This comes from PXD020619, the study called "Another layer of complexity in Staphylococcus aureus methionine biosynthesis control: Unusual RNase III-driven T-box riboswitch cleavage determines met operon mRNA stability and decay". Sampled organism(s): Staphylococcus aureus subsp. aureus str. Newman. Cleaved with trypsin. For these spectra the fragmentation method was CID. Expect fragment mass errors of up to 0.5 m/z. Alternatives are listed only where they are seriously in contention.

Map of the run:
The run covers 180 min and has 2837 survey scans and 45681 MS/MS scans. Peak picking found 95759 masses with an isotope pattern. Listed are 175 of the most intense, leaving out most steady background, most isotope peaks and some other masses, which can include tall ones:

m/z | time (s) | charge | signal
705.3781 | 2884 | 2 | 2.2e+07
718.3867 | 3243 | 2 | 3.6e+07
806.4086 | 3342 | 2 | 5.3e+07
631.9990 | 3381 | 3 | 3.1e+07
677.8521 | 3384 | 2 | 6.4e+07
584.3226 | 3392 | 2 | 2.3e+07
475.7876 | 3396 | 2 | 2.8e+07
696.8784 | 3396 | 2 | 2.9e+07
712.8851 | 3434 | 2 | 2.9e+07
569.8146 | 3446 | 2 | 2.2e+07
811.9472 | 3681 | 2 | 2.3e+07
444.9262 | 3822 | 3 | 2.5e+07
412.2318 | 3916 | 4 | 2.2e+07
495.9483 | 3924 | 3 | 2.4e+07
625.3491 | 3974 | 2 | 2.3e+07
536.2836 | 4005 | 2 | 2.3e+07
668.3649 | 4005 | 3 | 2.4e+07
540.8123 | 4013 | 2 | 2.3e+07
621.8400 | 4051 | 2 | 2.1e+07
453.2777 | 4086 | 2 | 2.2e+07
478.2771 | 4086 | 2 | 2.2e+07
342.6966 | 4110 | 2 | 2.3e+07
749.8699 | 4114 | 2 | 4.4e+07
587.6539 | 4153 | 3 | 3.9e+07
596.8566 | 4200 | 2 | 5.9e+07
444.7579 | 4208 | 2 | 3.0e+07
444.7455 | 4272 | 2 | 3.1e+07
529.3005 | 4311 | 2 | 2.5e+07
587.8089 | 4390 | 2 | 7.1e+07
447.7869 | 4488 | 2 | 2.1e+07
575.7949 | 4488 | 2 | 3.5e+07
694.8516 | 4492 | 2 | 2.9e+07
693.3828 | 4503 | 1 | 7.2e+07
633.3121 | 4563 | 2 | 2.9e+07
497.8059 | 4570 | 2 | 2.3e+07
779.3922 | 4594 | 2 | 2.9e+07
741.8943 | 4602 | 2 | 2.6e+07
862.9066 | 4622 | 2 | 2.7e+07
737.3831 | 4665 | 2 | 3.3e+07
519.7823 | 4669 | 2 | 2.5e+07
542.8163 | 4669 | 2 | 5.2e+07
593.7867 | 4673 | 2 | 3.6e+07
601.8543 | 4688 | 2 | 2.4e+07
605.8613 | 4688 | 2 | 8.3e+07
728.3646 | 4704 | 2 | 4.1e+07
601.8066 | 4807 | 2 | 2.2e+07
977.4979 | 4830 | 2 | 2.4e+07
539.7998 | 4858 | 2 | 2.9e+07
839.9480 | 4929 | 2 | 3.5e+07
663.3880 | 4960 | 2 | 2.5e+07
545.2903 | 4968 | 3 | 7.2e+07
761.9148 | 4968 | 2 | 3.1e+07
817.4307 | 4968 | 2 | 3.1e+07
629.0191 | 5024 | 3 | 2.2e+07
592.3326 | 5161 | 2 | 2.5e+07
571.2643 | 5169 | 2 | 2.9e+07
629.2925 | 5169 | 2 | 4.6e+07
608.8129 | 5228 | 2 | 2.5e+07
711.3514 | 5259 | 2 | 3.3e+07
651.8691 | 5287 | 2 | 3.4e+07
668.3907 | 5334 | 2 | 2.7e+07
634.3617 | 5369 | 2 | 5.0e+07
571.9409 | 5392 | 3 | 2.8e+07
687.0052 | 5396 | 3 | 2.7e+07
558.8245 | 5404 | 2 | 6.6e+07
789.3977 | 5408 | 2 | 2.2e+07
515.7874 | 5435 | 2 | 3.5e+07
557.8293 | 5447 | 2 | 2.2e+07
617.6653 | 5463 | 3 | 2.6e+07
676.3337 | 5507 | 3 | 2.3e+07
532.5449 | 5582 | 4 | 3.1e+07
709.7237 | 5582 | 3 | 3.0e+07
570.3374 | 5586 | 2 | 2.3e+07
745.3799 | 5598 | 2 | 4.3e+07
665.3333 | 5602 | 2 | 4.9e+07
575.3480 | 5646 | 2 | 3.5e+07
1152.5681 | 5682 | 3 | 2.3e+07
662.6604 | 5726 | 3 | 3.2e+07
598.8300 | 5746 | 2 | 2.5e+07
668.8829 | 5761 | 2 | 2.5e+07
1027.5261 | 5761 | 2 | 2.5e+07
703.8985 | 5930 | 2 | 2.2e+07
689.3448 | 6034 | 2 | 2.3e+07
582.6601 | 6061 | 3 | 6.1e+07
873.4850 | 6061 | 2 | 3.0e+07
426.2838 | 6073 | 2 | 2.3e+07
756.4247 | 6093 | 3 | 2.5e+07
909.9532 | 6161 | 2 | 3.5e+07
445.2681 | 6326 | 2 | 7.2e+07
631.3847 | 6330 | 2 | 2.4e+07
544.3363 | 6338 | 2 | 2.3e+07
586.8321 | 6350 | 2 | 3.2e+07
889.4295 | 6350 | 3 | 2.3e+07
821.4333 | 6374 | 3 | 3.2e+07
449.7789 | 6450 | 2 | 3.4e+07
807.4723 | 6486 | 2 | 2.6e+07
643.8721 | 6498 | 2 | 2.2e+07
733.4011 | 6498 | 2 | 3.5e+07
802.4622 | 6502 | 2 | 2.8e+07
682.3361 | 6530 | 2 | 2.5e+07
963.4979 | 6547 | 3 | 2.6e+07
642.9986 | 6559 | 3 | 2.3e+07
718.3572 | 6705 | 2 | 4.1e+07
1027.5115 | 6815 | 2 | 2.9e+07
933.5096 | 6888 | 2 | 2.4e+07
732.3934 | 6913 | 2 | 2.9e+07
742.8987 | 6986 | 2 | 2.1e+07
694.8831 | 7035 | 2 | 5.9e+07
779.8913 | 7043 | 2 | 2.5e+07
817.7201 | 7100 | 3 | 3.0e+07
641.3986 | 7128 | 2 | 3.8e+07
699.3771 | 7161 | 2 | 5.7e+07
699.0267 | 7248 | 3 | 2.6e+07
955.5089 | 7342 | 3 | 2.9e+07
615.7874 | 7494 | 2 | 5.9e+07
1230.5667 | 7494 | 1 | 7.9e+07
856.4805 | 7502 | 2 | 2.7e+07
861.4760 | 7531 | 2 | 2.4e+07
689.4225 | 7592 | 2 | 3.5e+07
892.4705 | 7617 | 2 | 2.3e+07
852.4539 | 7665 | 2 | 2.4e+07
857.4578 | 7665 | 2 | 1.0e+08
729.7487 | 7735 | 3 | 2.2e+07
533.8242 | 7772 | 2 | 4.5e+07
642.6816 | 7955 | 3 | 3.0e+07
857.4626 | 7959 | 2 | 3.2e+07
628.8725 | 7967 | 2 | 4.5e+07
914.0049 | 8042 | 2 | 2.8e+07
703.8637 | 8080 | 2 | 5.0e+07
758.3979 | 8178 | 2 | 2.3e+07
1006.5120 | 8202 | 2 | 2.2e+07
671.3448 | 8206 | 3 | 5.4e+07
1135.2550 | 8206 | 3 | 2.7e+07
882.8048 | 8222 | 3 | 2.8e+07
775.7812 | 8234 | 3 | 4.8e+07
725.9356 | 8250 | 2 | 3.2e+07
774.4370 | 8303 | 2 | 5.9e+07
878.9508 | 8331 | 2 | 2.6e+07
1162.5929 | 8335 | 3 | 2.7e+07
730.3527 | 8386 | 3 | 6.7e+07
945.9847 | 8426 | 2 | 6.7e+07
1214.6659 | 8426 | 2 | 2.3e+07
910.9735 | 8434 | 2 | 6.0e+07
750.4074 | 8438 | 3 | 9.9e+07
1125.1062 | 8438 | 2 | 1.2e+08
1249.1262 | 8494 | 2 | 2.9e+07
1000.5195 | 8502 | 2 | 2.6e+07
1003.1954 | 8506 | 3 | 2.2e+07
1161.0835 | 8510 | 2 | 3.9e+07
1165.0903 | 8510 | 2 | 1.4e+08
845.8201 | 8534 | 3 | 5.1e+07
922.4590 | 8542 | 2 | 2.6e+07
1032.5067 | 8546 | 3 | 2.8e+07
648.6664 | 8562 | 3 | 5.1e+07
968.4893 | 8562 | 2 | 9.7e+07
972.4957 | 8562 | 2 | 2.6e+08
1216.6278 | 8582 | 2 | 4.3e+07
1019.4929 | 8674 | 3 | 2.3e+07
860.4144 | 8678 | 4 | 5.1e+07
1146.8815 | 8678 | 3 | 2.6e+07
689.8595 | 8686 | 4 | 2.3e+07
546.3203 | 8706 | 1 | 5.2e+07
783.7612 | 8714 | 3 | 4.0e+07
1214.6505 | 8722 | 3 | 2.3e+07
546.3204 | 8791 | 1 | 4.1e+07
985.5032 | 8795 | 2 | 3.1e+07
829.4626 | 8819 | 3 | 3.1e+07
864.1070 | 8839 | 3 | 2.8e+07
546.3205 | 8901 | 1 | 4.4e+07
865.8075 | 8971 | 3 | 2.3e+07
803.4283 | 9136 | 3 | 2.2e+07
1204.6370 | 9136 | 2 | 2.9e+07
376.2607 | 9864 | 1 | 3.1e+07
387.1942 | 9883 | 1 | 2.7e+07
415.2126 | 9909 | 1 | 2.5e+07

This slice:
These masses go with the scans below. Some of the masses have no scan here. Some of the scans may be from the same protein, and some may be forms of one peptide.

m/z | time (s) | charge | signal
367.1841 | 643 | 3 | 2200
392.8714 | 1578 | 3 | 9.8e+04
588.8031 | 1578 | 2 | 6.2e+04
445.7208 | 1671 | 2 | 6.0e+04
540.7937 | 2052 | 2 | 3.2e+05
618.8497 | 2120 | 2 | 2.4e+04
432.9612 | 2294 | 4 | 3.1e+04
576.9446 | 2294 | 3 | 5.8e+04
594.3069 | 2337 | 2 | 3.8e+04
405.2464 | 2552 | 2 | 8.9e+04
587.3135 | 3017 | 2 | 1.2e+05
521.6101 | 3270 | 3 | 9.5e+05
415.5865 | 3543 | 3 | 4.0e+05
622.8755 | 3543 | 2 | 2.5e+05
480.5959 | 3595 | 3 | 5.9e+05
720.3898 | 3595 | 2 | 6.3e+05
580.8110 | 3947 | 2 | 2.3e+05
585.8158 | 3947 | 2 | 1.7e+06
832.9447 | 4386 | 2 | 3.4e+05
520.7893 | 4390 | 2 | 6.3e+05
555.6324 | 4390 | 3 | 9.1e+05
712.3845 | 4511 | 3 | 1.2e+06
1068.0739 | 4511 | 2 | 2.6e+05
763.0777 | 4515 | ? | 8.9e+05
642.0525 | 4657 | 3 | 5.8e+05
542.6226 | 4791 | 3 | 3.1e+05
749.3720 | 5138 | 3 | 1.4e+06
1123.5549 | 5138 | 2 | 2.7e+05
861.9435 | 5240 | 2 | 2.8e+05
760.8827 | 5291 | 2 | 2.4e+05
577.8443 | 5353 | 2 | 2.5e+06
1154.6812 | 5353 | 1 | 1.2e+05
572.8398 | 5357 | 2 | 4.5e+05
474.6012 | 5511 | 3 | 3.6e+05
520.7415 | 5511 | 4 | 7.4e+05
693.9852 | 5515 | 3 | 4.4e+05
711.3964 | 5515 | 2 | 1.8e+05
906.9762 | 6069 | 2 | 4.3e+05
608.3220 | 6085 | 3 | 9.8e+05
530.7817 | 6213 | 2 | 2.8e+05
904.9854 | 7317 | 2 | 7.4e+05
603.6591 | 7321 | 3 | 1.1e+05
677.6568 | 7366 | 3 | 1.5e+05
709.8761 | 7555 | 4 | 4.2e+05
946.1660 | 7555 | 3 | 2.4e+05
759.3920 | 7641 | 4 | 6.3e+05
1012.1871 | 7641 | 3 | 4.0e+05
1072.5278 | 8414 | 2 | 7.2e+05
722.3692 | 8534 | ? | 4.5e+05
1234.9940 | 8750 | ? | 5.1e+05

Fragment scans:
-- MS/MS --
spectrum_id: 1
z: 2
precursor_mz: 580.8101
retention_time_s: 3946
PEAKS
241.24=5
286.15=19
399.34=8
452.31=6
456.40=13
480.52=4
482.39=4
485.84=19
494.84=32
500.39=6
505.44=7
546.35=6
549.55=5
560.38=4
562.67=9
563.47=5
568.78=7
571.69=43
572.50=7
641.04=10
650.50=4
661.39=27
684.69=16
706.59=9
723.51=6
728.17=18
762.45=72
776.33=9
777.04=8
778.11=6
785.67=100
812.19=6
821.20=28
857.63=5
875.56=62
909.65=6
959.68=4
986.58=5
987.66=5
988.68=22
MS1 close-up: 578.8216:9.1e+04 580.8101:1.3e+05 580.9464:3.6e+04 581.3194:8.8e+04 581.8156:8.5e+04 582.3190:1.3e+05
Fragment annotation: y6 762.45, y7 875.56, precursor-H2O++ 571.69, y8++ 494.84, y5 661.39, y8 988.68, y8-H2O++ 485.84, b3 286.15, b4 399.34, b5 500.39, y4 546.35, b9 986.58, y7-H2O 857.63, b5-H2O 482.39
Candidates, best first:
#1 TAILTDEEIR (prob. 99%)

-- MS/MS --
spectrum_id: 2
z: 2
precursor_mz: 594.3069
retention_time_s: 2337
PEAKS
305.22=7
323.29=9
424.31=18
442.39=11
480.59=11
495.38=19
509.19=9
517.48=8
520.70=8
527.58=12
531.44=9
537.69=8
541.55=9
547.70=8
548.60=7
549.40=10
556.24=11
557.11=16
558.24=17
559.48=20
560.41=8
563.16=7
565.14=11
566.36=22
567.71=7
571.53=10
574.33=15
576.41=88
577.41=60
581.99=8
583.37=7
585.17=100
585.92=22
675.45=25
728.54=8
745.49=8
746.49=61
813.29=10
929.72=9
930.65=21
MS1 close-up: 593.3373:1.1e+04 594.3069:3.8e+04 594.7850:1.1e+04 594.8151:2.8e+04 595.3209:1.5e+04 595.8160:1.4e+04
Fragment annotation: precursor-H2O++ 585.17, y7 746.49, y6 675.45, b6-H2O 495.38, b5-H2O 424.31, y5 574.33, b5 442.39
Candidates, best first:
#1 GAVTIATNM[+15.9949]AGR[+10.0083] (prob. 70%)
#2 another sequence or form (prob. 30%)

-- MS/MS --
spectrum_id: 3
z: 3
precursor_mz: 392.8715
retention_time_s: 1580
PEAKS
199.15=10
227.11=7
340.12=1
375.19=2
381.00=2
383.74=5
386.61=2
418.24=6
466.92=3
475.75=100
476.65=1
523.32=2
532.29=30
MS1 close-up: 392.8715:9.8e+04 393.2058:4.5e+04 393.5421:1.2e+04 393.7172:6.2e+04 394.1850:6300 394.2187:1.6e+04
Fragment annotation: y8++ 475.75, y9++ 532.29, a2 199.15, b2 227.11, y7++ 418.24, y8-H2O++ 466.92
Candidates, best first:
#1 IIDGVHNNER[+10.0083] (prob. 99%)

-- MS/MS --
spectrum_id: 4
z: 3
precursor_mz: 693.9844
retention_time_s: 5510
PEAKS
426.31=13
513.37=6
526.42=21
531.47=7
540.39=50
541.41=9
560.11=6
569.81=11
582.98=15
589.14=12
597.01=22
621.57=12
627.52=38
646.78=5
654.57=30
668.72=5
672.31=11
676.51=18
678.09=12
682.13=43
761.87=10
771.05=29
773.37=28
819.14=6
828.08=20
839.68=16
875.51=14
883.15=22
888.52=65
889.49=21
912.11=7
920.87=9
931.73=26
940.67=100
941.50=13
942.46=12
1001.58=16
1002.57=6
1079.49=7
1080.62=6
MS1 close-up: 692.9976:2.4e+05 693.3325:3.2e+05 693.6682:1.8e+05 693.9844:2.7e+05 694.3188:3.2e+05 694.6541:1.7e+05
Fragment annotation: y15++ 940.67, y7 888.52, b9++ or b5 540.39, y10++ 627.52, b11++ 654.57, y12++ 771.05, y6 773.37, b10++ 597.01, y14++ or b15-H2O++ 883.15, y7 isotope 889.49, b14++ 828.08, y13++ 839.68, y8 1001.58, y3 426.31, y11++ 678.09, y14+++ or b15-H2O+++ 589.14, y5 672.31, y9++ 569.81, b9-H2O++ 531.47, b9 1079.49, b14-H2O++ 819.14, y8 isotope 1002.57, b9 isotope 1080.62, y13+++ 560.11
Candidates, best first:
#1 SIDSHWTDHIDTMDQLR[+10.0083] (prob. 99%)

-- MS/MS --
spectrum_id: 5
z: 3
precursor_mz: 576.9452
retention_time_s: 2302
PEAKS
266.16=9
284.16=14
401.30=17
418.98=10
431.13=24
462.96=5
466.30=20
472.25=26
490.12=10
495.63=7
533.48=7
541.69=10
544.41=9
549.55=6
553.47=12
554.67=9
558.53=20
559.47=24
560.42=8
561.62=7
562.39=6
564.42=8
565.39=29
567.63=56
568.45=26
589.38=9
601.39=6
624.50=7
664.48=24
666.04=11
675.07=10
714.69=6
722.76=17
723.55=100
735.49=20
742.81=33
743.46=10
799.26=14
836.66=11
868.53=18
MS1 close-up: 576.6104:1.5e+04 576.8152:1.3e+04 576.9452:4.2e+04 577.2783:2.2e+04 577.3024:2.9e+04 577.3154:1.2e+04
Fragment annotation: b11++ 723.55, y11++ 742.81, y6++ 431.13, b7 868.53, y2 284.16, y12++ 799.26, y8++ 553.47, b10++ or y10-H2O++ 666.04, y10++ 675.07, y2-H2O 266.16, b5 624.50, y12+++ 533.48, y11+++ 495.63
Candidates, best first:
#1 MLK[+8.0142]QDEDYK[+8.0142]YDEK[+8.0142] (prob. 99%)

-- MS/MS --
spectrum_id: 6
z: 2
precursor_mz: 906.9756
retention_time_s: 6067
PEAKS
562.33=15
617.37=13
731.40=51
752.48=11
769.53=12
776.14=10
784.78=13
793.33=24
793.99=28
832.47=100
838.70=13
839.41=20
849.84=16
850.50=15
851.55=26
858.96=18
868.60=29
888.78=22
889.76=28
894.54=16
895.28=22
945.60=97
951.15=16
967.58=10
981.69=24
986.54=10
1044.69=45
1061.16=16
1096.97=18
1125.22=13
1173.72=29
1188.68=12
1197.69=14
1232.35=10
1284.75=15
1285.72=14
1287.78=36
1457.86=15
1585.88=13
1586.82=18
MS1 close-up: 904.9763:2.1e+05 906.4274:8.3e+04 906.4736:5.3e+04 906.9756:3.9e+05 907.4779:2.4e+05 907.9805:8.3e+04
Fragment annotation: y7 832.47, y8 945.60, y6 731.40, y9 1044.69, y11 1287.78, b8 868.60, y10 1173.72, y14++ 793.99, b8-NH3 851.55, b9 981.69, y14 1586.82, y13 1457.86, b8-H2O or y15++ 850.50, y5 617.37, b7 769.53, b7-NH3 752.48
Candidates, best first:
#1 IIEGLNEVLTNDNNVR (prob. 99%)

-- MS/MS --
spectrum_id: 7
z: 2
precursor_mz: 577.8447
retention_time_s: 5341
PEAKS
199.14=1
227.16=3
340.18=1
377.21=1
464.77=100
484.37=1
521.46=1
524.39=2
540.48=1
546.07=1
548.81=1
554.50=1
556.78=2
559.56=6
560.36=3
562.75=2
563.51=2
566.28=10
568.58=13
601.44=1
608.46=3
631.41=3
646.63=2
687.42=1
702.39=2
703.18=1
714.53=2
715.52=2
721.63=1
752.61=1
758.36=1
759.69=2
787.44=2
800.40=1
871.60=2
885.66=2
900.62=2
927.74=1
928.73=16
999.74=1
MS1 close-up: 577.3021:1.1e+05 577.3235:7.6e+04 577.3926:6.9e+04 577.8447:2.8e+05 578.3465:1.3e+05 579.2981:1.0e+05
Fragment annotation: y8++ 464.77, y8 928.73, precursor-H2O++ 568.58, b2 227.16, y5 631.41, b8 871.60
Candidates, best first:
#1 ILPEAYALVR[+10.0083] (prob. 99%)

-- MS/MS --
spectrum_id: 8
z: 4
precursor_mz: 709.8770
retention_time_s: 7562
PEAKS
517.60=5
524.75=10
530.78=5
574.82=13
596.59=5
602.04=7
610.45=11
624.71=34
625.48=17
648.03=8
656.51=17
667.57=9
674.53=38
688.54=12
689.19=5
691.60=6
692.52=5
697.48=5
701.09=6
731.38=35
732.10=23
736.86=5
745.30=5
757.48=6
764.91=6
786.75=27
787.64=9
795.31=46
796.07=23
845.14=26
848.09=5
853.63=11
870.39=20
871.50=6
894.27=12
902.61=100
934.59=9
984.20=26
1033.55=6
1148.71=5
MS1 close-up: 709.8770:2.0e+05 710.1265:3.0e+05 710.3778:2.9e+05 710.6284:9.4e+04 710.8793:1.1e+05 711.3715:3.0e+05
Fragment annotation: y16++ or y23+++ 902.61, y14++ or b13++ 795.31, y12++ 674.53, y13++ 731.38, b10++ or y11++ 624.71, y17++ 984.20, y15++ 845.14, b7 870.39, y17+++ 656.51, b9++ 574.82, b11++ 688.54, y22+++ or b7-NH3 853.63, b8 1033.55, b6 757.48, b7 isotope 871.50, y14+++ 530.78, b9 1148.71, b12++ 745.30, y6 697.48
Candidates, best first:
#1 MFK[+8.0142]VENLYDVQNVDVISHINTALR[+10.0083] (prob. 90%)

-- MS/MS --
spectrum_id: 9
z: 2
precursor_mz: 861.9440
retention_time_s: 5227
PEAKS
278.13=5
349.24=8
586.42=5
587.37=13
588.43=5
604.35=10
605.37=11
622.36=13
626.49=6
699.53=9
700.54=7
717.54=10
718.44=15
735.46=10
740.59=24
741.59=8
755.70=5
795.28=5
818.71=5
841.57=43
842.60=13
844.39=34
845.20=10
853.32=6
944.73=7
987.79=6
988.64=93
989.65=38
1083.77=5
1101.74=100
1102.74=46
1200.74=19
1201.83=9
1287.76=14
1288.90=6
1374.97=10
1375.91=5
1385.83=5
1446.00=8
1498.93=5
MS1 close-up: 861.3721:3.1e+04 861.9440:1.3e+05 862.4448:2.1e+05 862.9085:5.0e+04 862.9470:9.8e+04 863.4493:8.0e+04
Fragment annotation: y10 1101.74, y9 988.64, y10 isotope 1102.74, y8 841.57, y9 isotope 989.65, y7 740.59, y11 1200.74, b7-NH3 718.44, y12 1287.76, b6 622.36, y8 isotope 842.60, b6-NH3 605.37, y13 1374.97, b7 735.46, b6-H2O 604.35, b7-H2O 717.54, y11 isotope 1201.83, y7 isotope 741.59, b3 349.24, y14 1446.00, y6 626.49, y12 isotope 1288.90, y10-H2O 1083.77, b2 278.13, y13 isotope 1375.91
Candidates, best first:
#1 YNASSVIFTNDATIAK[+8.0142] (prob. 99%)

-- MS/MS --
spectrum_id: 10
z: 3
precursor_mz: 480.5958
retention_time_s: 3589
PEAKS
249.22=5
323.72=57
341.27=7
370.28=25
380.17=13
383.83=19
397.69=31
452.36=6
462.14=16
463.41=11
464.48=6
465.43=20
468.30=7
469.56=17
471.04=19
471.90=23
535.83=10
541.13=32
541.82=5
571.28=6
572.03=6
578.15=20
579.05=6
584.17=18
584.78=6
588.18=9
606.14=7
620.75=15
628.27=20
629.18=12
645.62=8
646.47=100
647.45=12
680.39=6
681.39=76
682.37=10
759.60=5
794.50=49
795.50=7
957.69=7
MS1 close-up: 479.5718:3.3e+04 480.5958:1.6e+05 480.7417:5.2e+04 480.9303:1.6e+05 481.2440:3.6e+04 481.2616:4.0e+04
Fragment annotation: y5 646.47, b6 681.39, y5++ 323.72, b7 794.50, b7++ 397.69, y3 370.28, y5-H2O 628.27, y4-H2O 465.43, y6++ 380.17, y5 isotope 647.45, b6 isotope 682.37, b9++ 535.83, b7 isotope 795.50, b8 957.69, y10++ 606.14, b6++ 341.27, y6 759.60
Candidates, best first:
#1 NDK[+8.0142]SDLIYISQK[+8.0142] (prob. 99%)

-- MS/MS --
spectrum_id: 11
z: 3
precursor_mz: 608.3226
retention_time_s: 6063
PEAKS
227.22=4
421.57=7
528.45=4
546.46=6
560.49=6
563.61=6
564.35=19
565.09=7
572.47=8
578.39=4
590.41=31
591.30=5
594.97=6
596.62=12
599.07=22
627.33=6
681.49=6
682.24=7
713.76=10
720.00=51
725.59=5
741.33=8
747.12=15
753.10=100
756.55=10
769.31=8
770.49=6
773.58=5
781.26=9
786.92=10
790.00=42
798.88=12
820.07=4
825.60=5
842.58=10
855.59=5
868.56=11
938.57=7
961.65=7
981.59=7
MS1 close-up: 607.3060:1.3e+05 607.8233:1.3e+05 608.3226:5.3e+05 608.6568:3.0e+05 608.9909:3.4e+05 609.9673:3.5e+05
Against scan 6, this peptide measures about 10.01 Da heavier. Recurring here: that scan's b7, b8 and b9. Shifted by that mass, divided by the ion's charge: scan 6's y5 to 627.33, y6 to 741.33, y7 to 842.58, y14++ to 798.88.
Fragment annotation: y14-H2O++ 790.00, b11++ 599.07, y14++ 798.88, b8 868.56, b13++ 713.76, y7 842.58, y6 741.33, b7 769.31, b9 981.59, y5 627.33, y15++ 855.59, b15++ 820.07, b2 227.22
Candidates, best first:
#1 IIEGLNEVLTNDNNVR[+10.0083] (prob. 90%)

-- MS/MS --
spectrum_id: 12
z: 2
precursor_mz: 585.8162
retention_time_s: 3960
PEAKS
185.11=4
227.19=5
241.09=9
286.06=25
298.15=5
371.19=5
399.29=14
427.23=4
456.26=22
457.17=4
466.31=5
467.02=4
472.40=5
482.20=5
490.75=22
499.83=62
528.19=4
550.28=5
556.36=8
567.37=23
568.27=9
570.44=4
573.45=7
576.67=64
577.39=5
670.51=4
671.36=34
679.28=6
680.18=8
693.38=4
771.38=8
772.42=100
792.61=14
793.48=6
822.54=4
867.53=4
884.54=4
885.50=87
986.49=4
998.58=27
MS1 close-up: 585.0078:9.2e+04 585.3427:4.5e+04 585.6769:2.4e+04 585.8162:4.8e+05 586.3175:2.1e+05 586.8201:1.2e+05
Relative to scan 1, this peptide measures about 10.01 Da heavier. Recurring here: that scan's b3, b4 and b9. Shifted by that mass: that scan's y4 to 556.36, y5 to 671.36, y6 to 772.42, y7 to 885.50, y8 to 998.58.
Fragment annotation: y6 772.42, y7 885.50, precursor-H2O++ 576.67, y8++ 499.83, y5 671.36, y8 998.58, b3 286.06, y8-H2O++ 490.75, b4 399.29, y4 556.36, a5 472.40, y2 298.15, y7-H2O 867.53, y3 427.23, b9 986.49, y1 185.11
Candidates, best first:
#1 TAILTDEEIR[+10.0083] (prob. 99%)

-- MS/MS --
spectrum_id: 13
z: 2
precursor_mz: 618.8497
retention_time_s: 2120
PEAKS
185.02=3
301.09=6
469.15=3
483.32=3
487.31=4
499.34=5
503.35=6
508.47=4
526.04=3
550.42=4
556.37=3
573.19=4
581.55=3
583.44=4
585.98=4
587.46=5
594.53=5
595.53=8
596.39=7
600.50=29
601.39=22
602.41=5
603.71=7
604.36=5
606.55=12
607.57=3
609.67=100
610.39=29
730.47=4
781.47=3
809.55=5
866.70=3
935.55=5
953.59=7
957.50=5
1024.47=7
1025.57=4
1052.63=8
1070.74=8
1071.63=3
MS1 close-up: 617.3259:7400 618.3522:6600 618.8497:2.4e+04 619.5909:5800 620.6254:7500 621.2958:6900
Fragment annotation: precursor-H2O++ 609.67, b11 1052.63, y11 1070.74, b10 953.59, y10 957.50, b8 809.55, b10-H2O 935.55, b5 594.53, y5 499.34, y8 730.47, b9 866.70, y6 556.37, y11 isotope 1071.63
Candidates, best first:
#1 R[+10.0083]LNLSSGAGSVR[+10.0083] (prob. 50%)
#2 R[+10.0083]LNISSGAGSVR[+10.0083] (prob. 50%)
The I/L forms fit the peaks equally well.

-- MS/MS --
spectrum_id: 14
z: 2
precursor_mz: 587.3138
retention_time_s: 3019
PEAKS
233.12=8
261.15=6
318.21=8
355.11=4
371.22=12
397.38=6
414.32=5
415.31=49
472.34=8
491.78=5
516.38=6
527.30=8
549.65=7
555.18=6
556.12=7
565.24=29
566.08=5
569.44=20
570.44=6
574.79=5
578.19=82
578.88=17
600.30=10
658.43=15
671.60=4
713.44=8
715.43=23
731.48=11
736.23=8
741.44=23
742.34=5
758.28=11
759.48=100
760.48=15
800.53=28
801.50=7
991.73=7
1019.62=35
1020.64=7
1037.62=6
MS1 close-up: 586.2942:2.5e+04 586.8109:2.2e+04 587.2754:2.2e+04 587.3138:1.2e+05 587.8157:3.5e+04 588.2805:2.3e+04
Fragment annotation: b6 759.48, precursor-H2O++ 578.19, y3 415.31, b8 1019.62, b6-H2O 741.44, b6 isotope 760.48, b5 658.43, b6-H2O++ 371.22, a6 731.48, b4 527.30, y2 318.21, b8 isotope 1020.64, y3-H2O 397.38, y4 516.38
Candidates, best first:
#1 R[+10.0083]VFNMTPYK[+8.0142] (prob. 99%)

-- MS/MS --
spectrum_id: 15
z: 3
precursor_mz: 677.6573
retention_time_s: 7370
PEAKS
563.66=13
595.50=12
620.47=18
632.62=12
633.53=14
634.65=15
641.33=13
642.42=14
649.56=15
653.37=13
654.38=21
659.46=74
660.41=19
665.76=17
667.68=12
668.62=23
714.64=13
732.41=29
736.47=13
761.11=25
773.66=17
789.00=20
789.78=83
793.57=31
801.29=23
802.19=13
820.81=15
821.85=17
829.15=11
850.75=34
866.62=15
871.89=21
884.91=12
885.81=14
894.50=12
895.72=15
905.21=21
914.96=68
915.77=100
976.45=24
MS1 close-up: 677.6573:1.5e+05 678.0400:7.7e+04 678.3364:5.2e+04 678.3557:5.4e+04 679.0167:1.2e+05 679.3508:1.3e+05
Fragment annotation: y16++ 915.77, b12++ 659.46, b7 801.29, b7 isotope 802.19
Candidates, best first:
#1 NSIIDEEDSSQVVDAMLR[+10.0083] (prob. 45%)
#2 another sequence or form (prob. 55%)

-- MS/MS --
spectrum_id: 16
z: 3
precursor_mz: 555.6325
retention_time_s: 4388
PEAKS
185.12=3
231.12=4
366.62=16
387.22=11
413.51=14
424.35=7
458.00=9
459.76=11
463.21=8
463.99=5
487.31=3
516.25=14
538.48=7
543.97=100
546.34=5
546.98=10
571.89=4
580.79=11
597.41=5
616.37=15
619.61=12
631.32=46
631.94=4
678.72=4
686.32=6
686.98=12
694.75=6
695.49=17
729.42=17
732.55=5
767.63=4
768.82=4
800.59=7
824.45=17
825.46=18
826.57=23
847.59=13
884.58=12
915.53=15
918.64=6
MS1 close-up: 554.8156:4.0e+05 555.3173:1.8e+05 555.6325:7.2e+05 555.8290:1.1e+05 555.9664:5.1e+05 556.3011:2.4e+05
Fragment annotation: y11++ 631.32, b6-H2O 729.42, y12++ 695.49, b5-H2O 616.37, y9++ 516.25, y7 847.59, y5 619.61, y10++ 580.79, b3-NH3 387.22, y8++ 459.76, y7++ 424.35, y8 918.64, y6 732.55, y10-H2O++ 571.89
Candidates, best first:
#1 QFQTELADIDNVK[+8.0142]K[+8.0142] (prob. 99%)

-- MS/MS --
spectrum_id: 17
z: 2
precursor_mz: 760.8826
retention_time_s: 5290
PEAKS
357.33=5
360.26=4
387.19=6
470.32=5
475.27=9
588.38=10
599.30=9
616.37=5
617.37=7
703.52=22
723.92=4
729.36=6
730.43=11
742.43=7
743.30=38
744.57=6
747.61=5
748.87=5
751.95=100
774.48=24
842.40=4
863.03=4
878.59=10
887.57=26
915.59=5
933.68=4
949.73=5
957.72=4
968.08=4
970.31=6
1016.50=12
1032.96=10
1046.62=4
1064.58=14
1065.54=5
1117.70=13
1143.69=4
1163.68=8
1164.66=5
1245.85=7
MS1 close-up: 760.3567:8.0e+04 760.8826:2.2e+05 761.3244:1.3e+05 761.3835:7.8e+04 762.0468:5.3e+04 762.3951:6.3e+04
Relative to scan 16, this peptide measures about 144.13 Da lighter. Moved by the same mass: that scan's y5 to 475.27 (y4 here), y6 to 588.38 (y5 here), y7 to 703.52 (y6 here), y8 to 774.48 (y7 here).
Fragment annotation: precursor-H2O++ 751.95, y8 887.57, y7 774.48, y6 703.52, y10 1117.70, y9 1016.50, b6-NH3 730.43, y5 588.38, y4 475.27, b5-NH3 617.37, y11 1245.85, b6-H2O 729.36, b3-NH3 387.19, b6 747.61, b8-H2O 915.59, b5-H2O 616.37, y3 360.26, b9 1046.62, b10-H2O 1143.69, b8 933.68
Candidates, best first:
#1 QFQTELADIDNVK (prob. 99%)

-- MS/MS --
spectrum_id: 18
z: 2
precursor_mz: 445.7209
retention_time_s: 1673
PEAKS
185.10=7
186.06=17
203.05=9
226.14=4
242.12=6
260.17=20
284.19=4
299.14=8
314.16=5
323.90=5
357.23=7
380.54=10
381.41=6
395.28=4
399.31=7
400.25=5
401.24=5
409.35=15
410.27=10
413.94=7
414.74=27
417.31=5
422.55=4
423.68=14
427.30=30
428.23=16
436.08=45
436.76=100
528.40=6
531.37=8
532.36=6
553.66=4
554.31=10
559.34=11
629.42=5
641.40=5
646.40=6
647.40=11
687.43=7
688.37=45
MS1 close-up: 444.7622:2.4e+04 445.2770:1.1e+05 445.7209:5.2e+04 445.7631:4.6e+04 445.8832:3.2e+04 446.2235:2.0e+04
Fragment annotation: precursor-H2O++ 436.76, y6 688.37, y5 559.34, b6-H2O 647.40, b2 203.05, b2-H2O 185.10, b3-H2O 314.16, y2 226.14
Candidates, best first:
#1 TTEFGEAK[+8.0142] (prob. 99%)

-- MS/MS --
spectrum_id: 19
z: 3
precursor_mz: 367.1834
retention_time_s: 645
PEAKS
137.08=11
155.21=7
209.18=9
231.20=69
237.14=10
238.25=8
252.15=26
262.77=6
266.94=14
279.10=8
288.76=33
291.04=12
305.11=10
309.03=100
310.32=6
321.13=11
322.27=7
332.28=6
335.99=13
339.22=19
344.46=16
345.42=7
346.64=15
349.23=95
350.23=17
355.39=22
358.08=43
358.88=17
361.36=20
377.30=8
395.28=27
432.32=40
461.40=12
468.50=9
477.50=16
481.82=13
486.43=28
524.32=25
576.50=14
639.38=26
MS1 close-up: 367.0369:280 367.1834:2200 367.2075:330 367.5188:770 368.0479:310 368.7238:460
Fragment annotation: y4++ 231.20, y8++ 432.32, y5++ 288.76, b4 395.28, b6 639.38, b5 524.32, precursor-H2O+++ 361.36, b9++ 477.50, y5 576.50, y9++ 481.82, y4 461.40, b2 237.14, a2 209.18, b4-H2O 377.30, b5++ 262.77
Candidates, best first:
#1 HVSAEDGKEK (prob. 99%)

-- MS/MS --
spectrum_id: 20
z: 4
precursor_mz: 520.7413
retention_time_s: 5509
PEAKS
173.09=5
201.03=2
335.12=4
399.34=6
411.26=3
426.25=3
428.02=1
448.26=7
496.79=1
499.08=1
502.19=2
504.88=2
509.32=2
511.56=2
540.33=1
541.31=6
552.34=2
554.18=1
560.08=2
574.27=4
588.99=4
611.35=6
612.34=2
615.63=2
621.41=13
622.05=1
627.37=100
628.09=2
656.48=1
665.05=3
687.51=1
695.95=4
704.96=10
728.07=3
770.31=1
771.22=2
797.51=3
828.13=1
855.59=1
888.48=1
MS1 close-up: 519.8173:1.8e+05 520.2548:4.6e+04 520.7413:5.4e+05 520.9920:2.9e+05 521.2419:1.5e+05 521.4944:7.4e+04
Same neutral mass as scan 4, in a different charge state and at about the same time. Recurring here: that scan's y3, y10++ and y13+++.
Fragment annotation: y10++ 627.37, y15-H2O+++ 621.41, b12++ 704.96, y4 541.31, a2 173.09, b12-H2O++ 695.95, y3 426.25, y13+++ 560.08
Candidates, best first:
#1 SIDSHWTDHIDTMDQLR[+10.0083] (prob. 99%)

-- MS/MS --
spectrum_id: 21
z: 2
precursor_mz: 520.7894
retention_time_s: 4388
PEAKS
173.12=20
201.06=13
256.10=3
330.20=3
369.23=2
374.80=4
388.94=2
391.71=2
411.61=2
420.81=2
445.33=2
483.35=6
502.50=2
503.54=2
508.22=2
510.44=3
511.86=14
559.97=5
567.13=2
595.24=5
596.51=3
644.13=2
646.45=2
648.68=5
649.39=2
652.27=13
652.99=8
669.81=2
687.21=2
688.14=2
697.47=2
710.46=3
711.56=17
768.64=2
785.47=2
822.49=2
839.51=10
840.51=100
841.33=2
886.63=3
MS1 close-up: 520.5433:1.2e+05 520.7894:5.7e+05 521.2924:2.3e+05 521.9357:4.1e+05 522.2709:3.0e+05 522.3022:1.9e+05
Fragment annotation: y7 840.51, a2 173.12, y6 711.56, precursor-H2O++ 511.86, b2 201.06, y4 483.35, y5 596.51, y2 256.10, b3 330.20, b8 886.63, y7-H2O 822.49, y7 isotope 841.33, b7 785.47, b4 445.33, y3 369.23
Candidates, best first:
#1 SIEDLNITK[+8.0142] (prob. 99%)

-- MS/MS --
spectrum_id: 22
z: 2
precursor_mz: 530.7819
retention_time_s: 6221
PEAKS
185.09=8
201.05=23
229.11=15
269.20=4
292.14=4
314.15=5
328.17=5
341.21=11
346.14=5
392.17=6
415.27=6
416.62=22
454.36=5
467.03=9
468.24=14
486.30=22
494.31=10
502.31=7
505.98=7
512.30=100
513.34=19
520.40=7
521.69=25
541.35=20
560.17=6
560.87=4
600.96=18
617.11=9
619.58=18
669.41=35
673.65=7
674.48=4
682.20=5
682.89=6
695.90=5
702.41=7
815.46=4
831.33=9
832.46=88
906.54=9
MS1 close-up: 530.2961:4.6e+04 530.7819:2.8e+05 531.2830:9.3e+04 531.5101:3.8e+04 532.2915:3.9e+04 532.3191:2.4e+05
Fragment annotation: y6 832.46, y5 669.41, precursor-H2O++ 521.69, a2 201.05, y6++ 416.62, y4 541.35, b2 229.11, y2 341.21, b7 906.54, b6-H2O 702.41, b4 520.40, b4-H2O 502.31, b3 392.17, y3 454.36, y6-NH3 815.46
Candidates, best first:
#1 DLYQSIWK[+8.0142] (prob. 99%)

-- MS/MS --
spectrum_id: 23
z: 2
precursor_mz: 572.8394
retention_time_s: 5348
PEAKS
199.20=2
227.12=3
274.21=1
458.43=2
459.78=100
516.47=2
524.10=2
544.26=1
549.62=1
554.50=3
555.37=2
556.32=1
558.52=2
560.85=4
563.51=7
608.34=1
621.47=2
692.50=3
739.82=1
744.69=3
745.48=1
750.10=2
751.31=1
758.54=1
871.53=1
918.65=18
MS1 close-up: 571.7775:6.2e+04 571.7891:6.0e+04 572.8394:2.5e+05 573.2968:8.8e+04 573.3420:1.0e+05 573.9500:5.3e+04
Relative to scan 7, this peptide measures about 10.01 Da lighter. The peaks in common include scan 7's b2. Shifted by that mass, divided by the ion's charge: scan 7's y8 to 918.65, y8++ to 459.78.
Fragment annotation: y8++ 459.78, y8 918.65, b2 227.12, y6 692.50
Candidates, best first:
#1 ILPEAYALVR (prob. 99%)

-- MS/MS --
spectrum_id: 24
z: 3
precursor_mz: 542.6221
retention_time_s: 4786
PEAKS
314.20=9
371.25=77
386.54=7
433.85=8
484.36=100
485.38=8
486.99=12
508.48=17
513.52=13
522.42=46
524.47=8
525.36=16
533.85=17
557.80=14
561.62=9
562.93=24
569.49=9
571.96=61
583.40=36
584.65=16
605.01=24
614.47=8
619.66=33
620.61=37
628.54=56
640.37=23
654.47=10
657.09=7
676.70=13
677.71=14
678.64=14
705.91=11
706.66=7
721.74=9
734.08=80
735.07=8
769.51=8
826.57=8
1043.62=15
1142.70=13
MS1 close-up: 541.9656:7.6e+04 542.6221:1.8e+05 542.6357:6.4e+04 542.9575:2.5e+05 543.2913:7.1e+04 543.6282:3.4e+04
Fragment annotation: y4 484.36, y3 371.25, b11++ 571.96, b12++ 628.54, b10++ 522.42, y5 583.40, b12-H2O++ 619.66, b11-H2O++ 562.93, b10 1043.62, b10-H2O++ 513.52, b11 1142.70, b9++ 486.99, y6 654.47, y2 314.20, b14++ 721.74, y4 isotope 485.38, y8 826.57, b5 524.47, y7 769.51, b13++ 657.09
Candidates, best first:
#1 VSHLSYIGDAVIGER[+10.0083] (prob. 99%)

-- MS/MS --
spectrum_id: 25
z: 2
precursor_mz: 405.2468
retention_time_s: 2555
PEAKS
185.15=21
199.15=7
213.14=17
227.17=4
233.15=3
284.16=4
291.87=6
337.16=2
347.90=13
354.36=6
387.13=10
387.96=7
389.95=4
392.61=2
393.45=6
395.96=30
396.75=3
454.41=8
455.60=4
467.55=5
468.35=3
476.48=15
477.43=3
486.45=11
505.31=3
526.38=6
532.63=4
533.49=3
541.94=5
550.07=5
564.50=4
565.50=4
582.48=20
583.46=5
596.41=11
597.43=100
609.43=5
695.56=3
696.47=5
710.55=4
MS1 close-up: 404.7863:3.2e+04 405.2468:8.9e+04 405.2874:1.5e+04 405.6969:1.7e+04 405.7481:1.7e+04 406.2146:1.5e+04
Fragment annotation: y5 597.43, precursor-H2O++ 395.96, a2 185.15, b2 213.14, y6 710.55
Candidates, best first:
#1 VIALEEK[+8.0142] (prob. 95%)

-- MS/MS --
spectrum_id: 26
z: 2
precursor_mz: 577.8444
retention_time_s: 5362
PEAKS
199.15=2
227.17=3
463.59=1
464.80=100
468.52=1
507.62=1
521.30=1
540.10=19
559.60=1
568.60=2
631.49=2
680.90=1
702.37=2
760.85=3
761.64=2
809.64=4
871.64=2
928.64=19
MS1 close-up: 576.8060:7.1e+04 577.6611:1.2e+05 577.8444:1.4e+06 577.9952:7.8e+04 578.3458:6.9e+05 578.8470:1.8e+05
The same precursor as scan 7 and at about the same time. Recurring here: that scan's b2, b8, y8 and y8++.
Fragment annotation: y8++ 464.80, y8 928.64, b2 227.17, b8 871.64
Candidates, best first:
#1 ILPEAYALVR[+10.0083] (prob. 99%)

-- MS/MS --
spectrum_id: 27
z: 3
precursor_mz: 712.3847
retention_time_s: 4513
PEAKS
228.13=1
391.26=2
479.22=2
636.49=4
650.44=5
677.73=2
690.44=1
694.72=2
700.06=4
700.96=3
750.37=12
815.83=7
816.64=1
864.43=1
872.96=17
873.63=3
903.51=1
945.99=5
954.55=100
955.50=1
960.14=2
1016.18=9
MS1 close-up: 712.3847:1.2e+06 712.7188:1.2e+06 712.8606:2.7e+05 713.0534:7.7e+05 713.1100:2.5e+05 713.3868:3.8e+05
Fragment annotation: y16++ 954.55, y15++ 872.96, y13++ 750.37, y14++ 815.83, y11++ 650.44, y12++ 700.06, b5 636.49, y8++ 479.22, b3 391.26, b2 228.13
Candidates, best first:
#1 NIYNMTVTQIPTNK[+8.0142]PVQR[+10.0083] (prob. 90%)

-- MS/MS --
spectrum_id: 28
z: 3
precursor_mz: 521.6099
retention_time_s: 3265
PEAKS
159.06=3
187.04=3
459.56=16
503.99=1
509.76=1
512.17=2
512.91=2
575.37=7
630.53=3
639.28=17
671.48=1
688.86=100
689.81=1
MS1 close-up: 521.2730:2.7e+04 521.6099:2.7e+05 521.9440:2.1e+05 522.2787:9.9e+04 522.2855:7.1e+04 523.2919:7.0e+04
Fragment annotation: y11++ 688.86, y10++ 639.28, y11+++ 459.56, y9++ 575.37, b2 187.04, a2 159.06, y10-H2O++ 630.53
Candidates, best first:
#1 SVVQVEDNIER[+10.0083]EK[+8.0142] (prob. 90%)

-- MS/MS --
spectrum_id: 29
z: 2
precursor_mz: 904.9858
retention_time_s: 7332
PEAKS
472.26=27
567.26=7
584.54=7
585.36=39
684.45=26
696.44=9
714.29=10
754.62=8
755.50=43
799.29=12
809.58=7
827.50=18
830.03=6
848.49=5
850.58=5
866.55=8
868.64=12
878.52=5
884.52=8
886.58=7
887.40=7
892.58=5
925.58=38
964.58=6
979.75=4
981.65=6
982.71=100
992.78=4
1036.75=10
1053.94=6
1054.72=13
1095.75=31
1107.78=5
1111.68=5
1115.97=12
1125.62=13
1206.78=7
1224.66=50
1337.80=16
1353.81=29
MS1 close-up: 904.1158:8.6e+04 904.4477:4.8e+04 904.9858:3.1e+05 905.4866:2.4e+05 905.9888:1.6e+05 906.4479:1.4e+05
Fragment annotation: y10 982.71, y12 or b13 1224.66, y7 755.50, y5 or b6 585.36, y9 925.58, y11 1095.75, y13 1353.81, y4 472.26, y6 684.45, b8 827.50, b14 1337.80, b11 1054.72, b12 1125.62, y8 868.64, b7 714.29, b7-H2O 696.44, b9 884.52, b9-H2O 866.55, b8-H2O 809.58, b6-H2O 567.26, y10-H2O 964.58, y17++ 848.49, y8-H2O 850.58
Candidates, best first:
#1 LGEGVEELGGLAVIGTER[+10.0083] (prob. 99%)

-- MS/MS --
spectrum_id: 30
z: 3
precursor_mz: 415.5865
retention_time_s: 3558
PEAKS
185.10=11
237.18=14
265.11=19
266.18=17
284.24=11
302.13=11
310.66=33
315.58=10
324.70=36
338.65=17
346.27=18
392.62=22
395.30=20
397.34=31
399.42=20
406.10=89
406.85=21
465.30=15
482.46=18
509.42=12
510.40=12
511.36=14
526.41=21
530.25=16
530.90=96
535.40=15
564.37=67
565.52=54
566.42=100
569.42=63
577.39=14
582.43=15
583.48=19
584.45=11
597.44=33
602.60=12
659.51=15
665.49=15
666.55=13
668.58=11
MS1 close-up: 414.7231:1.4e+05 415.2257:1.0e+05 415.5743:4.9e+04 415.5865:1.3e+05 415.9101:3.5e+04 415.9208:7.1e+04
Fragment annotation: y10++ 566.42, y9++ 530.90, b6++ 324.70, y5 597.44, y4 526.41, y3-H2O 395.30, b5 535.40, b2 185.10, y2 284.24
Candidates, best first:
#1 LADK[+8.0142]VIALEEK[+8.0142] (prob. 99%)

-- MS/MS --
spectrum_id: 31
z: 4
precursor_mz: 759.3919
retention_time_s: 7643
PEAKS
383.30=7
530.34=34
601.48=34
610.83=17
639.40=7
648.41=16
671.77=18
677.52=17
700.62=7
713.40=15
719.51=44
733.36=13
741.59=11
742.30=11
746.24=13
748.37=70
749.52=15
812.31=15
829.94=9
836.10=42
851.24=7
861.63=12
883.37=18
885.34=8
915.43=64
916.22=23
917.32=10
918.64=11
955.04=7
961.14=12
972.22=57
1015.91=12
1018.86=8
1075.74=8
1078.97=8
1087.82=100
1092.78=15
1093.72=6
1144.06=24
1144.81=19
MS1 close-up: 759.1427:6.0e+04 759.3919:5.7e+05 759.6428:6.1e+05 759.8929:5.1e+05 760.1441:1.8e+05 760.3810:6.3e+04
Fragment annotation: b20++ 1087.82, y6 748.37, b16++ 915.43, b23+++ 836.10, y4 530.34, y5 601.48, b21++ 1144.06, b16+++ 610.83, b22+++ 812.31, y10 1092.78, y6 isotope 749.52, y7 861.63, b18++ 1015.91, b26+++ 961.14, y8 918.64, b10-H2O or y10-NH3 1075.74, b15++ 851.24, y3 383.30
Candidates, best first:
#1 IVEEK[+8.0142]DATQAEK[+8.0142]DINEISSGIFAFNNK[+8.0142] (prob. 99%)

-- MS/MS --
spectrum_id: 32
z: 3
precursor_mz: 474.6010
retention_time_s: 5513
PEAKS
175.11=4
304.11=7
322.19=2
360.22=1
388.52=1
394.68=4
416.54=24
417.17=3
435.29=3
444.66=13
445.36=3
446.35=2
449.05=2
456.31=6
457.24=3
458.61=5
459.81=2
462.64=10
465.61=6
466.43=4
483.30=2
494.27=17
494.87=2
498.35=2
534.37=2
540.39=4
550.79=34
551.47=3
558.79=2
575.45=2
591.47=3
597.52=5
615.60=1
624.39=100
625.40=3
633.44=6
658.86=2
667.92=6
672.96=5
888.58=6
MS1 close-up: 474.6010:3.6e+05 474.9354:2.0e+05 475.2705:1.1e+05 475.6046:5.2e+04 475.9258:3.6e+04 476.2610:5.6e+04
Fragment annotation: y11++ 624.39, y10++ 550.79, b8++ 416.54, y9++ 494.27, y8++ 444.66, b3-H2O 304.11, y8 888.58, y12++ 667.92, b2 175.11, b4-H2O 417.17, b4 435.29, y5 591.47, b5 534.37, b3 322.19
Candidates, best first:
#1 SSFLVPSLIEGHK[+8.0142] (prob. 99%)

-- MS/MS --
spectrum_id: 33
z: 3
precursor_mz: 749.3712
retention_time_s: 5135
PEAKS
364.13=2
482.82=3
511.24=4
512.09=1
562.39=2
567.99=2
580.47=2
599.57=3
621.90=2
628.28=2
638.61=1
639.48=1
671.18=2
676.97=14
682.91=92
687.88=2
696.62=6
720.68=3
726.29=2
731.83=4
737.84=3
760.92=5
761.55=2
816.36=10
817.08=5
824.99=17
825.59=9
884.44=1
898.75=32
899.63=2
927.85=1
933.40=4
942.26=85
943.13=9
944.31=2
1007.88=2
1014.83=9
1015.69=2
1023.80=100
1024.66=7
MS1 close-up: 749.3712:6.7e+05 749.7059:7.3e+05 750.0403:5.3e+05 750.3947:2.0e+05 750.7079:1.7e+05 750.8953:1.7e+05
Fragment annotation: y18++ 1023.80, y18+++ 682.91, y17++ 942.26, y16++ 898.75, y15++ 824.99, y15-NH3++ or y15-H2O++ 816.36, y18-H2O++ or y18-NH3++ 1014.83, y13++ 696.62, y14++ 760.92, y10++ 511.24, y16+++ 599.57, y9++ 482.82, b3 364.13, y11++ 567.99
Candidates, best first:
#1 SLYSFQEEQLGTAHAVQMAK[+8.0142] (prob. 90%)

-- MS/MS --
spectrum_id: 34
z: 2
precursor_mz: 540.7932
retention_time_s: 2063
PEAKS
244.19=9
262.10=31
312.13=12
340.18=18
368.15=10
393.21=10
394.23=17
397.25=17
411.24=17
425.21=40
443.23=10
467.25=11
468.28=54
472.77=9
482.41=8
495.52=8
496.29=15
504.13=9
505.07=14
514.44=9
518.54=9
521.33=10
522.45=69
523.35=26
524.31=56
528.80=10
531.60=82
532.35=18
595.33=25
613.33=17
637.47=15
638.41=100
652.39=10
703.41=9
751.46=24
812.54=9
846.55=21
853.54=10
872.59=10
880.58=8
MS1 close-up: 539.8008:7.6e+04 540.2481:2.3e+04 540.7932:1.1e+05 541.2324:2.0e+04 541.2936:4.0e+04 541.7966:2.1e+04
Fragment annotation: y7 638.41, precursor-H2O++ 531.60, b5-H2O 524.31, y5 468.28, b4-H2O 425.21, b6-H2O 595.33, y8 751.46, y3 340.18, y4 411.24, b6 613.33, y4-NH3 394.23, b3-H2O 312.13, b7-H2O 652.39, y4-H2O 393.21, b4 443.23, y9 880.58
Candidates, best first:
#1 EAEIVAGAGQK[+8.0142] (prob. 99%)

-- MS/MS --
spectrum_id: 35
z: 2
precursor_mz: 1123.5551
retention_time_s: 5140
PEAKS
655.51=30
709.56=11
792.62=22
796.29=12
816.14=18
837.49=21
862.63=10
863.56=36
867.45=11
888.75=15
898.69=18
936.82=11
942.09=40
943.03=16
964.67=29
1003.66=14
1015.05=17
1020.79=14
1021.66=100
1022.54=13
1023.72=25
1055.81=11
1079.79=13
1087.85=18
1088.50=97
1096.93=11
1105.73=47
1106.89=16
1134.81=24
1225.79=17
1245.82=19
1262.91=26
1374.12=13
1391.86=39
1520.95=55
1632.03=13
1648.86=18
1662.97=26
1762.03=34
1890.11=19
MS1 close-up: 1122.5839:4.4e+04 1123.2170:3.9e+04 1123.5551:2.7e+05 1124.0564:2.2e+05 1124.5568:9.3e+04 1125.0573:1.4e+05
Same neutral mass as scan 33, in a different charge state and at about the same time. Recurring here: that scan's y16++, y17++ and y18++.
Fragment annotation: y10 1021.66, y14 1520.95, y17++ 942.09, y13 1391.86, y8 863.56, b16 1762.03, y6 655.51, y9 964.67, b15 1662.97, y12 1262.91, y18++ 1023.72, y11 1134.81, y7 792.62, b7-H2O 837.49, b17 1890.11, y12-NH3 1245.82, y15 1648.86, y16++ 898.69, y15-H2O++ 816.14, b10 1225.79, y10-H2O 1003.66, y15-NH3 1632.03, y10 isotope 1022.54, b6-NH3 709.56
Candidates, best first:
#1 SLYSFQEEQLGTAHAVQMAK[+8.0142] (prob. 99%)

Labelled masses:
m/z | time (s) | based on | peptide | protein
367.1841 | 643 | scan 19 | HVSAEDGKEK | secA1
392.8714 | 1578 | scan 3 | IIDGVHNNER[+10.0083] | nfo
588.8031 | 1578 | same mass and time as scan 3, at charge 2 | IIDGVHNNER[+10.0083] | nfo
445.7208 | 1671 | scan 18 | TTEFGEAK[+8.0142] | secA1
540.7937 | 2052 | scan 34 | EAEIVAGAGQK[+8.0142] | secA1
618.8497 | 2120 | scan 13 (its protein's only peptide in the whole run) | R[+10.0083]LNLSSGAGSVR[+10.0083] (I or L uncertain) | DUF4097 domain-containing protein (A0A0H3KDV2) (rests on one peptide)
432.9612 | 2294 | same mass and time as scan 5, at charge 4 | MLK[+8.0142]QDEDYK[+8.0142]YDEK[+8.0142] | secA1
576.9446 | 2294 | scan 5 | MLK[+8.0142]QDEDYK[+8.0142]YDEK[+8.0142] | secA1
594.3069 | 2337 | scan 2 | GAVTIATNM[+15.9949]AGR[+10.0083] (uncertain) | secA1, if the peptide is right
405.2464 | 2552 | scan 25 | VIALEEK[+8.0142] | secA1
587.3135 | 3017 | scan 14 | R[+10.0083]VFNMTPYK[+8.0142] | secA1
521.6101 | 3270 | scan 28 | SVVQVEDNIER[+10.0083]EK[+8.0142] | secA1
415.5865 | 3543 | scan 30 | LADK[+8.0142]VIALEEK[+8.0142] | secA1
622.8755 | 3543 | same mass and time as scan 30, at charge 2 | LADK[+8.0142]VIALEEK[+8.0142] | secA1
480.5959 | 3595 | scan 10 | NDK[+8.0142]SDLIYISQK[+8.0142] | secA1
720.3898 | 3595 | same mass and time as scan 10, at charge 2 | NDK[+8.0142]SDLIYISQK[+8.0142] | secA1
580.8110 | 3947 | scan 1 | TAILTDEEIR | secA1
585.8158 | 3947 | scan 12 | TAILTDEEIR[+10.0083] | secA1
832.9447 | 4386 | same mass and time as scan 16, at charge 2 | QFQTELADIDNVK[+8.0142]K[+8.0142] | secA1
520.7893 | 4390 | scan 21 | SIEDLNITK[+8.0142] | nfo
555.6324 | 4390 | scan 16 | QFQTELADIDNVK[+8.0142]K[+8.0142] | secA1
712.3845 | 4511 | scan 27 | NIYNMTVTQIPTNK[+8.0142]PVQR[+10.0083] | secA1
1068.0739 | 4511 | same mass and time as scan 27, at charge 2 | NIYNMTVTQIPTNK[+8.0142]PVQR[+10.0083] | secA1
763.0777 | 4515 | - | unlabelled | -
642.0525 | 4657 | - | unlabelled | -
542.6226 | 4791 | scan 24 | VSHLSYIGDAVIGER[+10.0083] | glmU
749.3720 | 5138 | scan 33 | SLYSFQEEQLGTAHAVQMAK[+8.0142] | a variant or close relative of glmU
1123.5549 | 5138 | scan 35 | SLYSFQEEQLGTAHAVQMAK[+8.0142] | a variant or close relative of glmU
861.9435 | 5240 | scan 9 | YNASSVIFTNDATIAK[+8.0142] | Putative hemin transport system permease protein HrtB (A0A0H3K6N2)
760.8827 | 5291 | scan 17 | QFQTELADIDNVK | secA1
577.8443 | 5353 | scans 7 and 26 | ILPEAYALVR[+10.0083] | secA1
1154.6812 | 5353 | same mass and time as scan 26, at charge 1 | ILPEAYALVR[+10.0083] | secA1
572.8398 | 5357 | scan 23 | ILPEAYALVR | secA1
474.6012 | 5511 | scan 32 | SSFLVPSLIEGHK[+8.0142] | Putative hemin transport system permease protein HrtB (A0A0H3K6N2)
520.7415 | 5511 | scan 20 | SIDSHWTDHIDTMDQLR[+10.0083] | secA1
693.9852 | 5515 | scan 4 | SIDSHWTDHIDTMDQLR[+10.0083] | secA1
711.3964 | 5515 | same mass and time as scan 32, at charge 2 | SSFLVPSLIEGHK[+8.0142] | Putative hemin transport system permease protein HrtB (A0A0H3K6N2)
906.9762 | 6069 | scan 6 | IIEGLNEVLTNDNNVR | nfo
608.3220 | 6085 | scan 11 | IIEGLNEVLTNDNNVR[+10.0083] | nfo
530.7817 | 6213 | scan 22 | DLYQSIWK[+8.0142] | apbA
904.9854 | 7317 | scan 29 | LGEGVEELGGLAVIGTER[+10.0083] | secA1
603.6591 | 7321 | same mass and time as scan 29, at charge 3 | LGEGVEELGGLAVIGTER[+10.0083] | secA1
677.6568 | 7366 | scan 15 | NSIIDEEDSSQVVDAMLR[+10.0083] (only a guess) | secA1, if the peptide is right
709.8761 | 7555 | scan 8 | MFK[+8.0142]VENLYDVQNVDVISHINTALR[+10.0083] | secA1
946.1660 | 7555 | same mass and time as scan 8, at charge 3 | MFK[+8.0142]VENLYDVQNVDVISHINTALR[+10.0083] | secA1
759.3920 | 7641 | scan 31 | IVEEK[+8.0142]DATQAEK[+8.0142]DINEISSGIFAFNNK[+8.0142] | glmU
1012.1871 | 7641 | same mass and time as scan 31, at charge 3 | IVEEK[+8.0142]DATQAEK[+8.0142]DINEISSGIFAFNNK[+8.0142] | glmU
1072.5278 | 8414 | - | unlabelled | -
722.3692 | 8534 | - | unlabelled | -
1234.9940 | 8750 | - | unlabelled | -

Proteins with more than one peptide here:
- Scans 1, 4, 5, 7, 8, 10, 12, 14, 16, 17, 18, 19, 20, 23, 25, 26, 27, 28, 29, 30 and 34: 17 peptides of Protein translocase subunit SecA 1 (secA1, A6QF62). These scans cover residues 21-41, 46-59, 67-76, 81-89, 249-261, 278-301, 389-418, 473-483, 501-518, 722-738 and 781-811 of its 843 residues. Scans 2 and 15 may belong here too.
- Scans 3, 6, 11 and 21: 3 peptides of Probable endonuclease 4 (nfo, A6QHA0). These scans cover residues 44-52, 125-140 and 163-172 of its 296 residues.
- Scans 9 and 32: 2 peptides of Putative hemin transport system permease protein HrtB (NWMN_0250, A0A0H3K6N2). These scans cover residues 109-121 and 165-180 of its 349 residues.
- Scans 24, 31, 33 and 35: 3 peptides of Bifunctional protein GlmU (glmU, Q99WA4) or of its close relatives.